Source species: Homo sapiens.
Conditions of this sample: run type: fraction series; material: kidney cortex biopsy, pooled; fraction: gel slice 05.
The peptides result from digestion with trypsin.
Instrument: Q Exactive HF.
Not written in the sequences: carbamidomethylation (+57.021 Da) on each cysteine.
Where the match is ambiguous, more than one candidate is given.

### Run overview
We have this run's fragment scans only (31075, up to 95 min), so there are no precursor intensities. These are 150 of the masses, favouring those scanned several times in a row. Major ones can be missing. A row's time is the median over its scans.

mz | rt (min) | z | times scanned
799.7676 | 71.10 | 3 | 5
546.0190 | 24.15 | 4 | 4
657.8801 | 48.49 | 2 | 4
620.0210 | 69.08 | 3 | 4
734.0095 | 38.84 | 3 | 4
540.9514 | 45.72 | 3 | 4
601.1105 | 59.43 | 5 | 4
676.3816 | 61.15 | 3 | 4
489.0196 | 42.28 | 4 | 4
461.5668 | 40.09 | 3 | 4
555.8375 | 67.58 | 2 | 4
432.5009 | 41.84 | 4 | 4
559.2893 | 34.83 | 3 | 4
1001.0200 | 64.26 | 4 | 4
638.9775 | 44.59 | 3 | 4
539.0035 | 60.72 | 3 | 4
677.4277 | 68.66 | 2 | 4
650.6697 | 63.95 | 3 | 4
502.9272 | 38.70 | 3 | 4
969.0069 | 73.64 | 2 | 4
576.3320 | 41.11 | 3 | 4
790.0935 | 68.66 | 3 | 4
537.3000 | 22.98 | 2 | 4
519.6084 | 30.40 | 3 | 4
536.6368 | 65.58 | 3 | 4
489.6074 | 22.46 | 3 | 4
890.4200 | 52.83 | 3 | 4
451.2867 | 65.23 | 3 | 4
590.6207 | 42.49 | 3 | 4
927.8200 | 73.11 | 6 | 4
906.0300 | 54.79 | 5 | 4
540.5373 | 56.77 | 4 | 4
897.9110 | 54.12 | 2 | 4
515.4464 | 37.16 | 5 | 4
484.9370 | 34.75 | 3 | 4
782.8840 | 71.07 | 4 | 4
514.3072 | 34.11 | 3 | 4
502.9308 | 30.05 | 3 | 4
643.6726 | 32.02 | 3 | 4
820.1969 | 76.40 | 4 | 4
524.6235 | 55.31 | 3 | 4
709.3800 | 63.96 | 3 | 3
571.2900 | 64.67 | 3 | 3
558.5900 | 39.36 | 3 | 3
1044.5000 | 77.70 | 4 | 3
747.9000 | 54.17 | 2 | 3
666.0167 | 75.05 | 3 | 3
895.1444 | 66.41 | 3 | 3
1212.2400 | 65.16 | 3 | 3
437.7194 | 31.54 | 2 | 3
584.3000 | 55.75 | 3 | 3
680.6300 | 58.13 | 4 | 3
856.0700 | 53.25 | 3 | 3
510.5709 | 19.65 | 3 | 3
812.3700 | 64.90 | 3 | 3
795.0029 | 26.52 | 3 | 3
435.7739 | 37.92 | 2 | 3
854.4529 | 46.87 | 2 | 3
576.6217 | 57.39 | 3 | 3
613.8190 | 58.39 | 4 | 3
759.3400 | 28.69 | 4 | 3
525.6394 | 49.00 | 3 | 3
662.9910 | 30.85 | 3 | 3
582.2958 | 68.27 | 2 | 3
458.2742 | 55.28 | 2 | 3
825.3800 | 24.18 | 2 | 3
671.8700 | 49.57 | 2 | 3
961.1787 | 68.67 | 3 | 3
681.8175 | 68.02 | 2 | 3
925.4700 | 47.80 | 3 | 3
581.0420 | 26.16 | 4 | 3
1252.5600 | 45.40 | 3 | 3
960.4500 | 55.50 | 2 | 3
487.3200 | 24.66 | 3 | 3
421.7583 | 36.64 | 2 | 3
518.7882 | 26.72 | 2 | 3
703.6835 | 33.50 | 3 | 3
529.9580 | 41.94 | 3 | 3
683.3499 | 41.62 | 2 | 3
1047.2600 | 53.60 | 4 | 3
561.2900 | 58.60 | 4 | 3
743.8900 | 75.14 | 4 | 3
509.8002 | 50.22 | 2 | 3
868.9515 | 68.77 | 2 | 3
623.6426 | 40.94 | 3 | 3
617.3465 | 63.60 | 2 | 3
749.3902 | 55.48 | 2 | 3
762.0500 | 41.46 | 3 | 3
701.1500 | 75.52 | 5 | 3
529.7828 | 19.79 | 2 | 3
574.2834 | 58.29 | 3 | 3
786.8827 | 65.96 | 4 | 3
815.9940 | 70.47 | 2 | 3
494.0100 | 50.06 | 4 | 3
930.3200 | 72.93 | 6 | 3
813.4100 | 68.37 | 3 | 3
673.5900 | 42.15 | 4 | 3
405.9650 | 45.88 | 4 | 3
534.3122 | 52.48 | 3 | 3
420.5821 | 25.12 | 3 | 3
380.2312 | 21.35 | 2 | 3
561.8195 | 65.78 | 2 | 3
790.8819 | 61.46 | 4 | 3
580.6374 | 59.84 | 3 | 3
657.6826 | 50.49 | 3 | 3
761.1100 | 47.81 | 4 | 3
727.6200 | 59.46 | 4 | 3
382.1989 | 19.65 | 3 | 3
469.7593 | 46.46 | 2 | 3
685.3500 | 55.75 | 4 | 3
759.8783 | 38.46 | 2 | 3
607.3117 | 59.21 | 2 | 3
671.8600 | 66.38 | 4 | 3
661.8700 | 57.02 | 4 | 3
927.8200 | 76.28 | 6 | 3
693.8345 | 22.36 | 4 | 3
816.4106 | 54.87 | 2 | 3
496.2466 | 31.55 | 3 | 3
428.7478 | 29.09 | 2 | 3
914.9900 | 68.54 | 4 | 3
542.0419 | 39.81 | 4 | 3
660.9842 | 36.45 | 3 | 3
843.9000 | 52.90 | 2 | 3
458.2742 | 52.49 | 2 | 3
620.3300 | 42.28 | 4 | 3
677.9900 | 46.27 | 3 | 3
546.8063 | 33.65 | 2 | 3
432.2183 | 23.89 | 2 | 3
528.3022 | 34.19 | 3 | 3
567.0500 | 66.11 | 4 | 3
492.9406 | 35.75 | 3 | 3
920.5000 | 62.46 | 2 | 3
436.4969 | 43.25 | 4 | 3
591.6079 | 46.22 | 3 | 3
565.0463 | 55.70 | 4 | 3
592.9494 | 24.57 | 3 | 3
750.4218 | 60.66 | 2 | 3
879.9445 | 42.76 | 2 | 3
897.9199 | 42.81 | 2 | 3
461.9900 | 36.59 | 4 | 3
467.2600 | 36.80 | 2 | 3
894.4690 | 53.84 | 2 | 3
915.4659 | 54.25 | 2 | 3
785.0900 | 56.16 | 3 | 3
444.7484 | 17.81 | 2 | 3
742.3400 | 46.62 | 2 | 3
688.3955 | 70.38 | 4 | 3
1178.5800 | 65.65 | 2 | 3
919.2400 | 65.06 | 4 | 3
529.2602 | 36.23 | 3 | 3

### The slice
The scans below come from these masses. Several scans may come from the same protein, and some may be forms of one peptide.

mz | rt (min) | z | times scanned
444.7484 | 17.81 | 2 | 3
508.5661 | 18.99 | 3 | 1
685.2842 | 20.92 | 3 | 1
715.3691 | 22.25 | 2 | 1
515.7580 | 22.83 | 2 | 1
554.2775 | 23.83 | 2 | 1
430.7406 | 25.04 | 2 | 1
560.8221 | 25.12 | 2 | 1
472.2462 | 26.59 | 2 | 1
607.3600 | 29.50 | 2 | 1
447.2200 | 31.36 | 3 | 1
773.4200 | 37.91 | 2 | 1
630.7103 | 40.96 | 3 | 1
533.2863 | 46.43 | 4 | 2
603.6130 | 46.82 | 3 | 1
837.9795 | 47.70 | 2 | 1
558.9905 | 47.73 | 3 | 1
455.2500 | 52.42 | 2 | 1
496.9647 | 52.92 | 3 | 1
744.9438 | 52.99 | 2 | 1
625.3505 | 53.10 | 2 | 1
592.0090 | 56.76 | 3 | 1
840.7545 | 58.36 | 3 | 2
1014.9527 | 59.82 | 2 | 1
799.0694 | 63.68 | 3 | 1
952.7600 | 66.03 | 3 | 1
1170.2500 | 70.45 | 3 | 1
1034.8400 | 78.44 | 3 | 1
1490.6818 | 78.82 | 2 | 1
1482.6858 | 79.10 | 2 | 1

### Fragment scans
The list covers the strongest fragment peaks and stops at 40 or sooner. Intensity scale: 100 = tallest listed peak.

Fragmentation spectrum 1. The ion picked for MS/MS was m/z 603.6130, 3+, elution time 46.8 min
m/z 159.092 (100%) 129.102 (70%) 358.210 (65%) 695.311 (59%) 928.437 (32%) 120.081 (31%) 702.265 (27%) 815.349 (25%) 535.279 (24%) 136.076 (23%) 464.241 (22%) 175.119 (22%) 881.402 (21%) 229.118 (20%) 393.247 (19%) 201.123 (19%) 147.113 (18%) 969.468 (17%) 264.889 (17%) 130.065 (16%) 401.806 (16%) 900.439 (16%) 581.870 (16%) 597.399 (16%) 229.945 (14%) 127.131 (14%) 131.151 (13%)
Suggested sequence: EGREDDLLWCATTSR (confident)
Source protein: Secretory phospholipase A2 receptor (PLA2R1, Q13018)
Peak labels:
159.092	Imm-W
175.119	y_1
201.123	int(DL-CO)
229.118	int(DL)
464.241	y_4
535.279	y_5
695.311	y_6
702.265	b_6
815.349	b_7
881.402	y_7
900.439	a_8
928.437	b_8

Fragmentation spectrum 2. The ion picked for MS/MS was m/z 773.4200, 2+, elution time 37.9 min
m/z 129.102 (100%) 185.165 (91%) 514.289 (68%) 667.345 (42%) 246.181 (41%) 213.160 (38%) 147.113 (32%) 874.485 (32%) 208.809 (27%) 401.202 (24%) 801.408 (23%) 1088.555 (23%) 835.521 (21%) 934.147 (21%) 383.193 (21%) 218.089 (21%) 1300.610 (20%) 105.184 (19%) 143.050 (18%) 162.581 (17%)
Suggested sequence: VLSEDKEVLSAEVK (fairly confident)
Source protein: GRIP and coiled-coil domain-containing protein 2 (GCC2, Q8IWJ2)
Peak labels:
129.102	y_1-H2O
147.113	y_1
185.165	a_2
213.160	b_2
246.181	y_2
401.202	b_7 2+
667.345	y_12 2+
801.408	b_7
874.485	y_8

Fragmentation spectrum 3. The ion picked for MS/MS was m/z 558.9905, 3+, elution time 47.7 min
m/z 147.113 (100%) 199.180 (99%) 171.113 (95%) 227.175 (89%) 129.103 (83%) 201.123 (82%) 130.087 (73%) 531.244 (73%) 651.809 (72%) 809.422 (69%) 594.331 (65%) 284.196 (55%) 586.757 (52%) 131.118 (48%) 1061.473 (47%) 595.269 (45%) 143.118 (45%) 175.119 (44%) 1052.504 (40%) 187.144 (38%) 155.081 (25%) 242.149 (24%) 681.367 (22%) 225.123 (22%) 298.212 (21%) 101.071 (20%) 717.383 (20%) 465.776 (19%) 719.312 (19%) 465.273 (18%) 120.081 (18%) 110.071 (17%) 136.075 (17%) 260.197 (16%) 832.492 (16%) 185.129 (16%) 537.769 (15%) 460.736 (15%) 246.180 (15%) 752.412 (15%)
Suggested sequence: VALLLLDQGASPHAAAK (confident)
Source protein: Ankyrin-3 (ANK3, Q12955)
Peak labels:
101.071	Imm-Q
110.071	Imm-H
129.103	y_1-H2O
130.087	y_1-NH3
143.118	a_2
147.113	y_1
171.113	b_2
185.129	int(AL)
199.180	int(LL-CO)
201.123	y_2-NH3
227.175	int(LL)
284.196	b_3
298.212	int(ALL)
460.736	y_10-NH3 2+
594.331	y_6
681.367	y_7
752.412	y_8
809.422	y_9
1052.504	y_11

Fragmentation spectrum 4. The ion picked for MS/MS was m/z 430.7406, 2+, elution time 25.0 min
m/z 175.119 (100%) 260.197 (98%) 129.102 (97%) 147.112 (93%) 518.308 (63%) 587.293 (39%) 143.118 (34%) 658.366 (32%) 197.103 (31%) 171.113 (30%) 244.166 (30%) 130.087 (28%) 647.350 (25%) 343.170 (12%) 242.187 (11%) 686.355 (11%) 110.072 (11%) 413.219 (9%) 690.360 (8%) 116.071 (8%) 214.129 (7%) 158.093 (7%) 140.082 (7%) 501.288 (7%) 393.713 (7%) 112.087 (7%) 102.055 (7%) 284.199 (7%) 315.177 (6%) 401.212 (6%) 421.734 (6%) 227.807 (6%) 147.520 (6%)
Suggested sequence: GREPFVR (fairly confident)
Source protein: Homeobox protein cut-like 1 (CUX1, P39880) (or a close relative)
Peak labels:
102.055	Imm-E
112.087	Imm-R-NH3
158.093	y_1-NH3
175.119	y_1
197.103	b_2-NH3
214.129	b_2
315.177	a_3
343.170	b_3
393.713	y_6-NH3 2+
421.734	parent-H2O 2+
501.288	y_4-NH3
518.308	y_4
587.293	b_5
647.350	y_5
658.366	a_6
686.355	b_6

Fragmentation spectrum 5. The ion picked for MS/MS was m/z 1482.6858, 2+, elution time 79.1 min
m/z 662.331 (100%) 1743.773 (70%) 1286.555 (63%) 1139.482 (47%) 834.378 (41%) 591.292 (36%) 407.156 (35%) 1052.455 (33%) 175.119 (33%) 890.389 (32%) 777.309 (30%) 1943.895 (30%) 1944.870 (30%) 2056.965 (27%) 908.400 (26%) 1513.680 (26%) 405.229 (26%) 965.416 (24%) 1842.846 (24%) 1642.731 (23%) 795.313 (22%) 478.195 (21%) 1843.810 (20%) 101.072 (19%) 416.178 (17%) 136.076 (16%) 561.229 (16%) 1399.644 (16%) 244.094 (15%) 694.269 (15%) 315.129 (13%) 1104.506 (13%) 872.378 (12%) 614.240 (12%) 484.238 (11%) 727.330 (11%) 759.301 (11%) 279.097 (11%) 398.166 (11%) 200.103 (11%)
Suggested sequence: YDQATDTILTVTENIFSSMGDAGEMVR (confident)
Source protein: Talin-1 (TLN1, Q9Y490)
Peak labels:
101.072	Imm-Q
136.076	Imm-Y
175.119	y_1
200.103	int(QA)
244.094	int(DQ)
279.097	b_2
315.129	int(DQA)
405.229	y_3
407.156	b_3
416.178	int(DQAT)
478.195	b_4
561.229	b_5-H2O
591.292	y_5
662.331	y_6
694.269	b_6
777.309	b_7-H2O
795.313	b_7
834.378	y_8
890.389	b_8-H2O
908.400	b_8
965.416	y_9
1052.455	y_10
1139.482	y_11
1286.555	y_12
1399.644	y_13
1513.680	y_14
1642.731	y_15
1743.773	y_16
1842.846	y_17
1943.895	y_18
2056.965	y_19

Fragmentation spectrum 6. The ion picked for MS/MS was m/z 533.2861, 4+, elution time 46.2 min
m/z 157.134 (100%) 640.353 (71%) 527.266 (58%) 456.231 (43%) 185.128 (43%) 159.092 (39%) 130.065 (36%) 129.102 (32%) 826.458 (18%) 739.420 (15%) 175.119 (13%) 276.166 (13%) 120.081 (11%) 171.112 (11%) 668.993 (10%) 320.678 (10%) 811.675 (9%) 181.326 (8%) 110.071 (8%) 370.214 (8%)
Suggested sequence: ALAVNPRDPPSWSVLAGHSR (fairly confident)
Source protein: Talin-1 (TLN1, Q9Y490)
Peak labels:
110.071	Imm-H
157.134	a_2
159.092	Imm-W
171.112	int(AV)
175.119	y_1
185.128	b_2
320.678	y_6 2+
370.214	y_7 2+
456.231	y_4
527.266	y_5
640.353	y_6
739.420	y_7
826.458	y_8

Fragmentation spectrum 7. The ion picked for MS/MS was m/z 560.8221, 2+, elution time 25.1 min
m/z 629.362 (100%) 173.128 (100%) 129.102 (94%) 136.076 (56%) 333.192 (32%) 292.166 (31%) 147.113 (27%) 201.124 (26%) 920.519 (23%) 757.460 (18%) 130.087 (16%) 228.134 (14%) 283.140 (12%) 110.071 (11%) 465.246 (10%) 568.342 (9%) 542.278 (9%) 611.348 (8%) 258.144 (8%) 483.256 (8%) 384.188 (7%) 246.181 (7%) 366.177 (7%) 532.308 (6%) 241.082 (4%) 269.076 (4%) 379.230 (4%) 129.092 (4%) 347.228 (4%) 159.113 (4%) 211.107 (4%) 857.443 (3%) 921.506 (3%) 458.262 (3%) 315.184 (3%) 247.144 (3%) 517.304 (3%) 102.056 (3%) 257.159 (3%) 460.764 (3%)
Suggested sequence: SIYKPGQTVK (confident)
Source protein: Alpha-2-macroglobulin (A2M, P01023)
Peak labels:
129.102	y_1-H2O
130.087	y_1-NH3
136.076	Imm-Y
147.113	y_1
173.128	a_2
201.124	b_2
246.181	y_2
258.144	y_5-NH3 2+
283.140	int(PGQ)
292.166	int(YK)
315.184	y_6 2+
347.228	y_3
379.230	y_7 2+
384.188	int(PGQT)
458.262	y_4-NH3
460.764	y_8 2+
483.256	int(PGQTV)
517.304	y_9 2+
532.308	y_5
611.348	y_6-H2O
629.362	y_6
757.460	y_7
857.443	b_8-H2O
920.519	y_8

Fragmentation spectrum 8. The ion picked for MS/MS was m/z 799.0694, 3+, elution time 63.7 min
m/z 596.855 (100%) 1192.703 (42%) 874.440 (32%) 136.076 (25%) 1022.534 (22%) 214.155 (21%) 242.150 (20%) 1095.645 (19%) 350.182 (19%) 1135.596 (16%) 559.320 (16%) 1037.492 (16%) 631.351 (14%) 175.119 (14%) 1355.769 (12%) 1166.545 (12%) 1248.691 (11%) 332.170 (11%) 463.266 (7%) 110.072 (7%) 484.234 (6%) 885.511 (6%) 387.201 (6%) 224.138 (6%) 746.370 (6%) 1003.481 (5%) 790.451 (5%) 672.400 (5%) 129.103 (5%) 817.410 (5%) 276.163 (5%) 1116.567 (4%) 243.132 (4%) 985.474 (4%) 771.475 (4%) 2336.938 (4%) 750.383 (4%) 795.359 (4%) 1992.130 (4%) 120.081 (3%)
Suggested sequence: KNQMDIATTLLEYGADANAVTR (fairly confident)
Source protein: Ankyrin-3 (ANK3, Q12955)
Peak labels:
136.076	Imm-Y
175.119	y_1
276.163	y_2
484.234	b_4-H2O
631.351	y_6
746.370	y_7
817.410	y_8
874.440	y_9
985.474	b_9-H2O
1003.481	b_9
1037.492	y_10
1116.567	b_10
1166.545	y_11
Probably co-isolated: QIYPPINVLPSLSR/2 at m/z 798.96, with b_2 242.150, y_5 559.320, y_6 672.400, y_8 885.511, y_10 1095.645, y_11 1192.703, y_12 1355.769

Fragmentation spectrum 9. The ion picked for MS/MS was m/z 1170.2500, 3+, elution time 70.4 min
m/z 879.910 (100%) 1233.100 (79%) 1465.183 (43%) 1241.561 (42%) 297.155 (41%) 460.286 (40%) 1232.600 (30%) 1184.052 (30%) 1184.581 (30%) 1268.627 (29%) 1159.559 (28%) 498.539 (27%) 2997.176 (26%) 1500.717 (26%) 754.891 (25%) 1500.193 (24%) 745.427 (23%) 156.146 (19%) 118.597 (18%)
Suggested sequence: VLPAQATEYAFAFIQ[Deamidated]VPQDDDARTDAVDSVVR (leaning)
Source protein: Staphylococcal nuclease domain-containing protein 1 (SND1, Q7KZF4), if the peptide is right
Peak labels:
297.155	int(PAQ)
460.286	y_4
745.427	y_7
879.910	y_16 2+
1159.559	y_21 2+
1233.100	y_22 2+
1268.627	y_23 2+
1465.183	y_26 2+
1500.717	y_27 2+

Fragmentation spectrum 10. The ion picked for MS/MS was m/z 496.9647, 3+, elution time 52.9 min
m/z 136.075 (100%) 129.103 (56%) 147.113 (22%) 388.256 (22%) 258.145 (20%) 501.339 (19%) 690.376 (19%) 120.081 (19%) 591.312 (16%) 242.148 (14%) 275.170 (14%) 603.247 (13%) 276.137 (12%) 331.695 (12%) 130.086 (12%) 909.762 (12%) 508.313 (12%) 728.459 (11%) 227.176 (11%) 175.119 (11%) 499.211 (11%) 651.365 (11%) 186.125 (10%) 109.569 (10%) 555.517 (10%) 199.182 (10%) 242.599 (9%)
Suggested sequence: YGKLEVANLLLQK (confident)
Source protein: Ankyrin-3 (ANK3, Q12955)
Peak labels:
129.103	y_1-H2O
130.086	y_1-NH3
136.075	Imm-Y
147.113	y_1
186.125	int(GK)
199.182	int(LL-CO)
227.176	int(LL)
242.148	int(LQ)
258.145	y_2-NH3
275.170	y_2
388.256	y_3
501.339	y_4
591.312	b_5
690.376	b_6
728.459	y_6

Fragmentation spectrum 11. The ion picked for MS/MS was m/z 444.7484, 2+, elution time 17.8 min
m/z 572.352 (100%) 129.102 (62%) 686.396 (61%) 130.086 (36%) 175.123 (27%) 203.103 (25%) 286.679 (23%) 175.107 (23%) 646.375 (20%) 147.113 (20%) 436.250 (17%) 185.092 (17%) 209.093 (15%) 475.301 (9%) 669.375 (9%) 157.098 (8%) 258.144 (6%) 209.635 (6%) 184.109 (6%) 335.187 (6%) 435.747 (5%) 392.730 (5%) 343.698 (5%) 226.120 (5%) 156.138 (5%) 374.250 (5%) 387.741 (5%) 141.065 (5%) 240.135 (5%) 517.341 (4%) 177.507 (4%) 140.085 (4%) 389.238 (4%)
Suggested sequence: TTNPTAKR (confident)
Source protein: Talin-1 (TLN1, Q9Y490)
Peak labels:
175.107	a_2
185.092	b_2-H2O
203.103	b_2
286.679	y_5 2+
335.187	y_6-NH3 2+
343.698	y_6 2+
374.250	y_3
435.747	parent-H2O 2+
475.301	y_4
572.352	y_5
669.375	y_6-NH3
686.396	y_6

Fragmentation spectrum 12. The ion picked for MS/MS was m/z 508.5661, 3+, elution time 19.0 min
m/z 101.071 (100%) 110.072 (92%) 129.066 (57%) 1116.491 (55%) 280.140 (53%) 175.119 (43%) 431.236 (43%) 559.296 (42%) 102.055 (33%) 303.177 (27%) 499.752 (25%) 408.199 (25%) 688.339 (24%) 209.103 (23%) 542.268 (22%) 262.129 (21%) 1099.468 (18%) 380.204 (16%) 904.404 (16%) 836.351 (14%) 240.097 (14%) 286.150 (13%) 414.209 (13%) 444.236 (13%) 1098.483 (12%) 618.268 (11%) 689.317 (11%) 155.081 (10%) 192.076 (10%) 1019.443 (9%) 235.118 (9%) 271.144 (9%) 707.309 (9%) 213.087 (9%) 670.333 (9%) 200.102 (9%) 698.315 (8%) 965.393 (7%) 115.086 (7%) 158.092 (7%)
Suggested sequence: GAAAHPDSEEQQQR (confident)
Source protein: Talin-1 (TLN1, Q9Y490)
Peak labels:
101.071	a_2
102.055	Imm-E
110.072	Imm-H
129.066	b_2
158.092	y_1-NH3
175.119	y_1
200.102	b_3
209.103	int(AH)
213.087	int(PD)
235.118	int(HP)
271.144	b_4
280.140	int(AAH)
286.150	y_2-NH3
303.177	y_2
380.204	a_5
408.199	b_5
414.209	y_3-NH3
431.236	y_3
542.268	y_4-NH3
559.296	y_4
618.268	y_10-H2O 2+
670.333	y_5-H2O
688.339	y_5
689.317	y_12-H2O 2+
698.315	y_12 2+
707.309	b_8
836.351	b_9
904.404	y_7
965.393	b_10
1019.443	y_8
1098.483	y_9-H2O
1099.468	y_9-NH3
1116.491	y_9

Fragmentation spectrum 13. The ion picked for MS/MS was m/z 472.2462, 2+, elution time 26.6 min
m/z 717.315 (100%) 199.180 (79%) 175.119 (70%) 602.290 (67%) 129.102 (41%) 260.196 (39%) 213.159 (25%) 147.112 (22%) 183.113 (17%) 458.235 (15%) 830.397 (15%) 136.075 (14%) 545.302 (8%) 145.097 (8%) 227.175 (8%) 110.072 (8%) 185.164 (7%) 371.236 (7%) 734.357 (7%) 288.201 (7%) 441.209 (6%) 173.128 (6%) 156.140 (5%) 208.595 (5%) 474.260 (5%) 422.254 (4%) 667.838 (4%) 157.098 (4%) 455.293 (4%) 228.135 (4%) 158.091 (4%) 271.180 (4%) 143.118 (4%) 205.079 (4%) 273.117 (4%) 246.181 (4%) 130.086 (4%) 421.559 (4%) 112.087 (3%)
Suggested sequence: IIDGSPADR (confident)
Source protein: Membrane-associated guanylate kinase, WW and PDZ domain-containing protein 2 (MAGI2, Q86UL8)
Peak labels:
112.087	Imm-R-NH3
158.091	y_1-NH3
175.119	y_1
199.180	a_2
227.175	b_2
273.117	y_2-NH3
441.209	y_4-NH3
458.235	y_4
602.290	y_6
717.315	y_7
830.397	y_8

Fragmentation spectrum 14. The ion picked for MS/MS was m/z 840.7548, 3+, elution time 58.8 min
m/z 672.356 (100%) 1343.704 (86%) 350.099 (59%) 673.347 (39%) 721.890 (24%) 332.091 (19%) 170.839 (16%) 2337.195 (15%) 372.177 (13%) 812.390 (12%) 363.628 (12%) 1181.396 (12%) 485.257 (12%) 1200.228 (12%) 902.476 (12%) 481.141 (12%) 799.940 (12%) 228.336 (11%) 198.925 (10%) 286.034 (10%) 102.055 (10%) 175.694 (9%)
Suggested sequence: DSM[Oxidation]MIEELLVPSKEQHLTFTR (fairly confident)
Source protein: Ankyrin-3 (ANK3, Q12955)
Peak labels:
102.055	Imm-E
332.091	b_3-H2O
350.099	b_3
372.177	int(IEE)
481.141	b_4
485.257	int(IEEL)
672.356	y_11 2+
721.890	y_12 2+
902.476	y_7
1343.704	y_11

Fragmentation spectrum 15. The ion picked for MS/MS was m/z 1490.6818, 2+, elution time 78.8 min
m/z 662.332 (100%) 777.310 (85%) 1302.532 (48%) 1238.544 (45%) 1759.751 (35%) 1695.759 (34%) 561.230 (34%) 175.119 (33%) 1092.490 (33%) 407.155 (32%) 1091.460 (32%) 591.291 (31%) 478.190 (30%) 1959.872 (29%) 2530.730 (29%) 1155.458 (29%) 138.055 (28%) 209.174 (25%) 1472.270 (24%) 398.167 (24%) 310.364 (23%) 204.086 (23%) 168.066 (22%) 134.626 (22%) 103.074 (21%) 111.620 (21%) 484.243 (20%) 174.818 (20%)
Relative to scan 5, the neutral mass is about 15.99 Da heavier. The peaks in common include scan 5's b_3, b_4, y_1, y_5 and y_6. Shifted by that mass: scan 5's y_11 to 1155.458, y_12 to 1302.532, y_16 to 1759.751, y_18 to 1959.872.
Suggested sequence: YDQATDTILTVTENIFSSM[Oxidation]GDAGEMVR (fairly confident)
Source protein: Talin-1 (TLN1, Q9Y490)
Peak labels:
175.119	y_1
407.155	b_3
478.190	b_4
561.230	b_5-H2O
591.291	y_5
662.332	y_6
777.310	b_7-H2O
1155.458	y_11
1238.544	y_12-CH4SO
1302.532	y_12
1695.759	y_16-CH4SO
1759.751	y_16
1959.872	y_18

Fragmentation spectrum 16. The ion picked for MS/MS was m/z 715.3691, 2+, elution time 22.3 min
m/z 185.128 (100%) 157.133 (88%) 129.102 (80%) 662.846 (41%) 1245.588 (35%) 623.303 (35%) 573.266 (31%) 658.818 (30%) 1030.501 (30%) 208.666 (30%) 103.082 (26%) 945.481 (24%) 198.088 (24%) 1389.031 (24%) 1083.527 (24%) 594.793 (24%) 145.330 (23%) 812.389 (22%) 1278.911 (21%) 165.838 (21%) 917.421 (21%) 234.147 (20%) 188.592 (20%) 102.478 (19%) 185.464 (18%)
Suggested sequence: LAGSALTDKHSDKS (confident)
Source protein: Rho guanine nucleotide exchange factor 12 (ARHGEF12, Q9NZN5)
Peak labels:
157.133	a_2
185.128	b_2
234.147	y_2
573.266	y_5
594.793	y_11 2+
623.303	y_12 2+
658.818	y_13 2+
662.846	b_13 2+
917.421	y_8
1030.501	y_9
1083.527	y_10-H2O
1245.588	y_12

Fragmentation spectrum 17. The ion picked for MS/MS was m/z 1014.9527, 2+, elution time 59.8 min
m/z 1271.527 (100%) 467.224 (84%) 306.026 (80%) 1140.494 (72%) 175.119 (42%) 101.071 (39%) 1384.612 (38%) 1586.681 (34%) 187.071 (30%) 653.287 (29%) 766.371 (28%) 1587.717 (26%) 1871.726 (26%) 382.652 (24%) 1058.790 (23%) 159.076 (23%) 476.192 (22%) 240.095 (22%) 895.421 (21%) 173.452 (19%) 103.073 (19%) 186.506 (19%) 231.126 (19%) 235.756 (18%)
Suggested sequence: DAQQTTLMNMEIADYER (confident)
Source protein: GRIP and coiled-coil domain-containing protein 2 (GCC2, Q8IWJ2)
Peak labels:
101.071	Imm-Q
159.076	a_2
175.119	y_1
187.071	b_2
467.224	y_3
653.287	y_5
766.371	y_6
895.421	y_7
1140.494	y_9
1271.527	y_10
1384.612	y_11

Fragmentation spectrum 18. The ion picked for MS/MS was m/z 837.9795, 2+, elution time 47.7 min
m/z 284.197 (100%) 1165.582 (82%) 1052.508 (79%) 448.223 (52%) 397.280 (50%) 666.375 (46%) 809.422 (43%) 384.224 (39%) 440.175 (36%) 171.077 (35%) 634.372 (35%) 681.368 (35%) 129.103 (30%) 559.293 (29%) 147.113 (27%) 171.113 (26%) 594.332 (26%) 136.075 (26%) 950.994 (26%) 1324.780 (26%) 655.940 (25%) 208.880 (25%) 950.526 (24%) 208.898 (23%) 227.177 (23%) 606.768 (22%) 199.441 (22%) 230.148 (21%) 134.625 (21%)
Same neutral mass as scan 3, at another charge and at about the same time. Shared peaks include scan 3's b_2, b_3, y_1, y_6, y_7, y_9 and y_11.
Suggested sequence: VALLLLDQGASPHAAAK (confident)
Source protein: Ankyrin-3 (ANK3, Q12955)
Peak labels:
129.103	y_1-H2O
147.113	y_1
171.113	b_2
284.197	b_3
397.280	b_4
594.332	y_6
681.368	y_7
809.422	y_9
1052.508	y_11
1165.582	y_12

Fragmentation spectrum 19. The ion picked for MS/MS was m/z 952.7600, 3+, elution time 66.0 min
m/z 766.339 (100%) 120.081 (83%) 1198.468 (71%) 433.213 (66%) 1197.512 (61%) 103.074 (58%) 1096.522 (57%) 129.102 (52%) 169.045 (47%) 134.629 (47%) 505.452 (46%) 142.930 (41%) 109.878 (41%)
Suggested sequence: SSFTFWKDEESSLLGDCVFADSNGR at M+2 (tentative)
Source protein: Secretory phospholipase A2 receptor (PLA2R1, Q13018), if the peptide is right
Peak labels:
120.081	Imm-F
433.213	y_4
766.339	y_7
1197.512	y_11

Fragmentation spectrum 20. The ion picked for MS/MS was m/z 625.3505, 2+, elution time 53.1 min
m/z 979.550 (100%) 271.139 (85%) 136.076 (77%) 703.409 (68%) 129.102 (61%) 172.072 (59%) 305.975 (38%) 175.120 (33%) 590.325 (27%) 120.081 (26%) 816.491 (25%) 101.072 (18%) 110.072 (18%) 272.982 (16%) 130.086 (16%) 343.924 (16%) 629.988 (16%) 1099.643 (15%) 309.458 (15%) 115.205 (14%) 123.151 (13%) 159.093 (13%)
Suggested sequence: NGVYLLSLSQR (confident)
Source protein: GRIP and coiled-coil domain-containing protein 2 (GCC2, Q8IWJ2)
Peak labels:
101.072	Imm-Q
136.076	Imm-Y
172.072	b_2
175.120	y_1
271.139	b_3
590.325	y_5
703.409	y_6
816.491	y_7
979.550	y_8

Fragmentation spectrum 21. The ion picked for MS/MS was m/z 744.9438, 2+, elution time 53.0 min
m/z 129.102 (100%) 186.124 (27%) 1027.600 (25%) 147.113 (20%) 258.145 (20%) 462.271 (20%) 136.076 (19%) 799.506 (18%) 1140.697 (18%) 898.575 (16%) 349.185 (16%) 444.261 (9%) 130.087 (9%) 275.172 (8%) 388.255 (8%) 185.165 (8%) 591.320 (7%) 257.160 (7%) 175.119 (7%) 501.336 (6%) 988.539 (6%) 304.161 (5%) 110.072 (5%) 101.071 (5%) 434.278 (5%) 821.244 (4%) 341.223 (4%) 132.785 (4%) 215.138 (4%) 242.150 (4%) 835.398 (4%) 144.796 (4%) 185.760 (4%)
Same neutral mass as scan 10, at another charge and at about the same time. Shared peaks include scan 10's b_5, y_1, y_2, y_3 and y_4.
Suggested sequence: YGKLEVANLLLQK (confident)
Source protein: Ankyrin-3 (ANK3, Q12955)
Peak labels:
101.071	Imm-Q
129.102	y_1-H2O
130.087	y_1-NH3
136.076	Imm-Y
147.113	y_1
186.124	int(GK)
242.150	int(LQ)
257.160	y_2-H2O
258.145	y_2-NH3
275.172	y_2
349.185	b_3
388.255	y_3
434.278	a_4
444.261	b_4-H2O
462.271	b_4
501.336	y_4
591.320	b_5
799.506	y_7
898.575	y_8
988.539	b_9
1027.600	y_9
1140.697	y_10

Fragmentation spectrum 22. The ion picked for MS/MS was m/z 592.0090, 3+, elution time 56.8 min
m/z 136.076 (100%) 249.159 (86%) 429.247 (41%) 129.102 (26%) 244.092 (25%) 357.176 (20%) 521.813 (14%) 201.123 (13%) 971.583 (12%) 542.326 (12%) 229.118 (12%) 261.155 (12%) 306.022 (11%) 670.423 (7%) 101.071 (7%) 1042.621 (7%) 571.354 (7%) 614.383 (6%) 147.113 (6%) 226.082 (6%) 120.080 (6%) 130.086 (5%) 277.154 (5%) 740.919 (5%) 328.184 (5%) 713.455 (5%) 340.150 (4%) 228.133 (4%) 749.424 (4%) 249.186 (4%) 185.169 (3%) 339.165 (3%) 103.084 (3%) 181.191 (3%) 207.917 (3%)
Suggested sequence: YIQDIVASTLKLPANK (confident)
Source protein: Aldehyde oxidase (AOX1, Q06278)
Peak labels:
101.071	Imm-Q
129.102	y_1-H2O
130.086	y_1-NH3
136.076	Imm-Y
147.113	y_1
201.123	int(DI-CO)
229.118	int(DI)
244.092	int(QD)
249.159	a_2
261.155	y_2
277.154	b_2
328.184	int(DIV)
357.176	int(IQD)
429.247	y_4
521.813	y_10 2+
542.326	y_5
571.354	y_11 2+
670.423	y_6
740.919	y_14-NH3 2+
749.424	y_14 2+
971.583	y_9
1042.621	y_10

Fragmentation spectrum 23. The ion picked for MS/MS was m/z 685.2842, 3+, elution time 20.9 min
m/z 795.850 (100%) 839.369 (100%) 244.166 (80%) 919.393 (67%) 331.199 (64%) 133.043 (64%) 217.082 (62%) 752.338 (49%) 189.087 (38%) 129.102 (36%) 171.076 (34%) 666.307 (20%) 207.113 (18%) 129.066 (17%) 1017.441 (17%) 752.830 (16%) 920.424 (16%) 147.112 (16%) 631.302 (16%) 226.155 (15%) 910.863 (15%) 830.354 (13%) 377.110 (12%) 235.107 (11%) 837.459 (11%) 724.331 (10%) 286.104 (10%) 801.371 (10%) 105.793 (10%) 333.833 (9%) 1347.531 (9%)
Suggested sequence: TDCSSGDASRPSSDNADSPK (confident)
Source protein: Rho guanine nucleotide exchange factor 12 (ARHGEF12, Q9NZN5)
Peak labels:
129.102	y_1-H2O
133.043	Imm-C(cam)
147.112	y_1
189.087	a_2
217.082	b_2
226.155	y_2-H2O
244.166	y_2
331.199	y_3
377.110	b_3
631.302	y_6
666.307	y_13 2+
752.338	y_15 2+
795.850	y_16 2+
830.354	y_17-H2O 2+
839.369	y_17 2+
910.863	y_18-NH3 2+
919.393	y_18 2+
1017.441	y_10

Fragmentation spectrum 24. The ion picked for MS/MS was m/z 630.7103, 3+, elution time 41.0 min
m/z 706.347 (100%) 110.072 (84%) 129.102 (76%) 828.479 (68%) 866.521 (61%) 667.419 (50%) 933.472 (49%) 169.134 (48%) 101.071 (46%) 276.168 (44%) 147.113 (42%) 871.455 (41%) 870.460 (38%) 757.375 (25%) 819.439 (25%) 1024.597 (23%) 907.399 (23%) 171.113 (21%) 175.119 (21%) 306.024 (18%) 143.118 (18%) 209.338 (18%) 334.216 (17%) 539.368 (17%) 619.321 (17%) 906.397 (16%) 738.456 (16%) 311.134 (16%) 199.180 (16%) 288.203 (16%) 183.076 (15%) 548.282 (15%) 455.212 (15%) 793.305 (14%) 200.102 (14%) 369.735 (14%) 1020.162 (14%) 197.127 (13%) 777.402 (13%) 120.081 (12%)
Suggested sequence: IRVGLQAQPVPDEIVKK (fairly confident)
Source protein: Ankyrin-3 (ANK3, Q12955)
Peak labels:
101.071	Imm-Q
129.102	y_1-H2O
147.113	y_1
334.216	b_6 2+
369.735	b_7 2+
455.212	int(PDEI)
539.368	b_5
667.419	b_6
738.456	b_7
828.479	y_7
866.521	b_8
1024.597	y_9

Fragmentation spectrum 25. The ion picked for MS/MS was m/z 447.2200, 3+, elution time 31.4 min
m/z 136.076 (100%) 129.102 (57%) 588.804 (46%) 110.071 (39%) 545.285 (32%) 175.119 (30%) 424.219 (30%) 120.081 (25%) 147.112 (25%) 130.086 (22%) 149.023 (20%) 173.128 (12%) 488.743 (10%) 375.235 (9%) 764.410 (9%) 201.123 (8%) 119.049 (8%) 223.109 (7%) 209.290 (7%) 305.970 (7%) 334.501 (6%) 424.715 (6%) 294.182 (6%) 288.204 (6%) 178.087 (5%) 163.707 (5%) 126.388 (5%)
Suggested sequence: YSLQNTEESLR (confident)
Source protein: Centromere protein M (CENPM, Q9NSP4)
Peak labels:
136.076	Imm-Y
175.119	y_1
223.109	a_2
288.204	y_2
375.235	y_3
424.715	y_7 2+
488.743	y_8 2+
545.285	y_9 2+
588.804	y_10 2+

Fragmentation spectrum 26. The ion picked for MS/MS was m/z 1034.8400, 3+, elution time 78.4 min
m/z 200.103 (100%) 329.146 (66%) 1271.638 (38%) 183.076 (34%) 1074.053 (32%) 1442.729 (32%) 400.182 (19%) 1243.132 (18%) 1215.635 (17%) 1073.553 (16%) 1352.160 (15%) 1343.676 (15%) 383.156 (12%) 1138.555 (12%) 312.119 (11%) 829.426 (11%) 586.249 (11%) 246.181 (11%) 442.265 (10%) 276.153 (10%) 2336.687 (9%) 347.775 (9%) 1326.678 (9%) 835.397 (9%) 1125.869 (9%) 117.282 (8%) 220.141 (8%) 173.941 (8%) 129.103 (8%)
Suggested sequence: AQEACGPLEMDSALSVVQNLEKDLQEVK at M+1 (leaning); or AQEACGPLEMDSALSVVQN[Deamidated]LEKDLQEVK (doubtful)
Source protein: Talin-1 (TLN1, Q9Y490), if the peptide is right
Peak labels for the first candidate:
129.103	y_1-H2O
183.076	b_2-NH3
200.103	b_2
246.181	y_2
312.119	b_3-NH3
329.146	b_3
383.156	b_4-NH3
400.182	b_4
586.249	int(PLEMD)
1073.553	y_19 2+
1074.053	y_19 2+ 13C
1243.132	y_22 2+
1271.638	y_23 2+
1326.678	y_11-NH3

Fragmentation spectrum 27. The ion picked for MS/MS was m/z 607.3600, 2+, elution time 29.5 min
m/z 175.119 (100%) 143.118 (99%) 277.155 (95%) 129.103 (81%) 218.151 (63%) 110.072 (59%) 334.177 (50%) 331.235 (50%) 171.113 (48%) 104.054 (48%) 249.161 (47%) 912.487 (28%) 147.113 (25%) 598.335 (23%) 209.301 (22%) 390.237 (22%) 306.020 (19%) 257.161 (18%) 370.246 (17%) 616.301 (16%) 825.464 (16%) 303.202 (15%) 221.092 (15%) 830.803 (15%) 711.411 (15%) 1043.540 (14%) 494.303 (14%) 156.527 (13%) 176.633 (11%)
Suggested sequence: unknown

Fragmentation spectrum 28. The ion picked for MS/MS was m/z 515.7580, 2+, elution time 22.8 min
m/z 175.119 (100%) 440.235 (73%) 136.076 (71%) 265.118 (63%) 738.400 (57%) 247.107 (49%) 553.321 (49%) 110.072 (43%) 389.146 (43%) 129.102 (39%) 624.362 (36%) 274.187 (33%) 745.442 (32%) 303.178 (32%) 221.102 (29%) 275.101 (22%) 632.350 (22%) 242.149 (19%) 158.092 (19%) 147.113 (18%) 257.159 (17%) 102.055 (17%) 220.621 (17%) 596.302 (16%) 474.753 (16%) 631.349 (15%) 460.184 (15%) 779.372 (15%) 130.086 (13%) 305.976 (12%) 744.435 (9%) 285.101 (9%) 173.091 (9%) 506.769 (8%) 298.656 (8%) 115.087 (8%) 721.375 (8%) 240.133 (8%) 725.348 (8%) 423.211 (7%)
Suggested sequence: EYNALHQR (confident)
Source protein: C-Jun-amino-terminal kinase-interacting protein 4 (SPAG9, O60271) (or a close relative)
Peak labels:
102.055	a_1
110.072	Imm-H
136.076	Imm-Y
158.092	y_1-NH3
175.119	y_1
265.118	a_2
275.101	b_2-H2O
303.178	y_2
389.146	b_3-H2O
423.211	y_3-NH3
440.235	y_3
460.184	b_4-H2O
553.321	y_4
624.362	y_5
721.375	y_6-NH3
738.400	y_6

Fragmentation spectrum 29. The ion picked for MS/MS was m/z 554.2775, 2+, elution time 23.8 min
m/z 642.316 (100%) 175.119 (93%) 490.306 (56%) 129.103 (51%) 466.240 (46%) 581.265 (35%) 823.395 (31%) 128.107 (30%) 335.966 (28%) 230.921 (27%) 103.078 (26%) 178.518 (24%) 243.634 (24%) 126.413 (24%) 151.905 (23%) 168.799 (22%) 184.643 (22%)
Suggested sequence: QRLEDYQR (fairly confident)
Source protein: Rho guanine nucleotide exchange factor 12 (ARHGEF12, Q9NZN5)
Peak labels:
175.119	y_1
466.240	y_3
581.265	y_4
642.316	b_5
823.395	y_6

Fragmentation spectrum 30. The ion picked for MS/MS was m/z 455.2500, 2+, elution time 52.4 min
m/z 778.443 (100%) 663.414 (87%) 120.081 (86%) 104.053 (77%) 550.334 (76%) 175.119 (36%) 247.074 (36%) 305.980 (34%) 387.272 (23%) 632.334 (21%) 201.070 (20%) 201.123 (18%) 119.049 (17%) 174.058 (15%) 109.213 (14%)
Suggested sequence: MDLYVLR (fairly confident)
Source protein: Membrane-associated guanylate kinase, WW and PDZ domain-containing protein 2 (MAGI2, Q86UL8) (or a close relative)
Peak labels:
104.053	Imm-M
175.119	y_1
247.074	b_2
387.272	y_3
550.334	y_4
663.414	y_5
778.443	y_6

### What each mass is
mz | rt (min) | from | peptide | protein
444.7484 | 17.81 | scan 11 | TTNPTAKR | TLN1
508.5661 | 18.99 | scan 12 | GAAAHPDSEEQQQR | TLN1
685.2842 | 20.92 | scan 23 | TDCSSGDASRPSSDNADSPK | ARHGEF12
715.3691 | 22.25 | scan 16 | LAGSALTDKHSDKS | ARHGEF12
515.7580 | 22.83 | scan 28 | EYNALHQR | SPAG9 (or a close relative)
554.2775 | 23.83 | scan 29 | QRLEDYQR | ARHGEF12
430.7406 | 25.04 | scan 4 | GREPFVR | CUX1 (or a close relative)
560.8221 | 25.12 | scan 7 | SIYKPGQTVK | A2M
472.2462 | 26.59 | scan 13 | IIDGSPADR | MAGI2
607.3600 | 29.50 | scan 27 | not assigned | -
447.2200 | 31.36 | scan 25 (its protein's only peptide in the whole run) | YSLQNTEESLR | CENPM (rests on one peptide)
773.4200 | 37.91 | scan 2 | VLSEDKEVLSAEVK | GCC2
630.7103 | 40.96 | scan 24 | IRVGLQAQPVPDEIVKK | ANK3
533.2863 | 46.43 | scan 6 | ALAVNPRDPPSWSVLAGHSR | TLN1
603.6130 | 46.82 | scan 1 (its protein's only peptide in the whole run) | EGREDDLLWCATTSR | PLA2R1 (rests on one peptide)
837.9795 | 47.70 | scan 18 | VALLLLDQGASPHAAAK | ANK3
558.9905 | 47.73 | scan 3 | VALLLLDQGASPHAAAK | ANK3
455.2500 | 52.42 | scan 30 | MDLYVLR | MAGI2 (or a close relative)
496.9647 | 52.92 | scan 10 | YGKLEVANLLLQK | ANK3
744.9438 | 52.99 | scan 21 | YGKLEVANLLLQK | ANK3
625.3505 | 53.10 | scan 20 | NGVYLLSLSQR | GCC2
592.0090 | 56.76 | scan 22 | YIQDIVASTLKLPANK | AOX1
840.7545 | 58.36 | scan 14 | DSM[Oxidation]MIEELLVPSKEQHLTFTR | ANK3
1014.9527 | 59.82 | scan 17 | DAQQTTLMNMEIADYER | GCC2
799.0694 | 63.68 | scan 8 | KNQMDIATTLLEYGADANAVTR | ANK3
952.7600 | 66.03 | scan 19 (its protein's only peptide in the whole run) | SSFTFWKDEESSLLGDCVFADSNGR at M+2 (uncertain) | PLA2R1, if the peptide is right (rests on one peptide)
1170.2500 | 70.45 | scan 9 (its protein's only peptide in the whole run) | VLPAQATEYAFAFIQ[Deamidated]VPQDDDARTDAVDSVVR (uncertain) | SND1, if the peptide is right (rests on one peptide)
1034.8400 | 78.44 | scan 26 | AQEACGPLEMDSALSVVQNLEKDLQEVK at M+1 (uncertain) | TLN1, if the peptide is right
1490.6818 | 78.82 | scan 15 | YDQATDTILTVTENIFSSM[Oxidation]GDAGEMVR | TLN1
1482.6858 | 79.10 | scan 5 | YDQATDTILTVTENIFSSMGDAGEMVR | TLN1

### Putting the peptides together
- Scans 2, 17 and 20: 3 peptides of GRIP and coiled-coil domain-containing protein 2 (GCC2, Q8IWJ2). These scans cover residues 568-578, 675-688 and 1151-1167 of its 1684 residues.
- Scans 3, 8, 10, 14, 18, 21 and 24: 5 peptides of Ankyrin-3 (ANK3, Q12955). These scans cover residues 575-587, 613-629, 641-662, 933-953 and 1175-1191 of its 4377 residues.
- Scans 5, 6, 11, 12 and 15: 4 peptides of Talin-1 (TLN1, Q9Y490). These scans cover residues 798-824, 876-889, 1516-1523 and 1619-1638 of its 2541 residues. Scan 26 may belong here too.
- Scans 13 and 30: 2 peptides of Membrane-associated guanylate kinase, WW and PDZ domain-containing protein 2 (MAGI2, Q86UL8). These scans cover residues 957-965 and 1169-1175 of its 1455 residues. 1 of the peptides could also come from a close relative.
- Scans 16, 23 and 29: 3 peptides of Rho guanine nucleotide exchange factor 12 (ARHGEF12, Q9NZN5). These scans cover residues 292-311, 985-992 and 1531-1544 of its 1544 residues.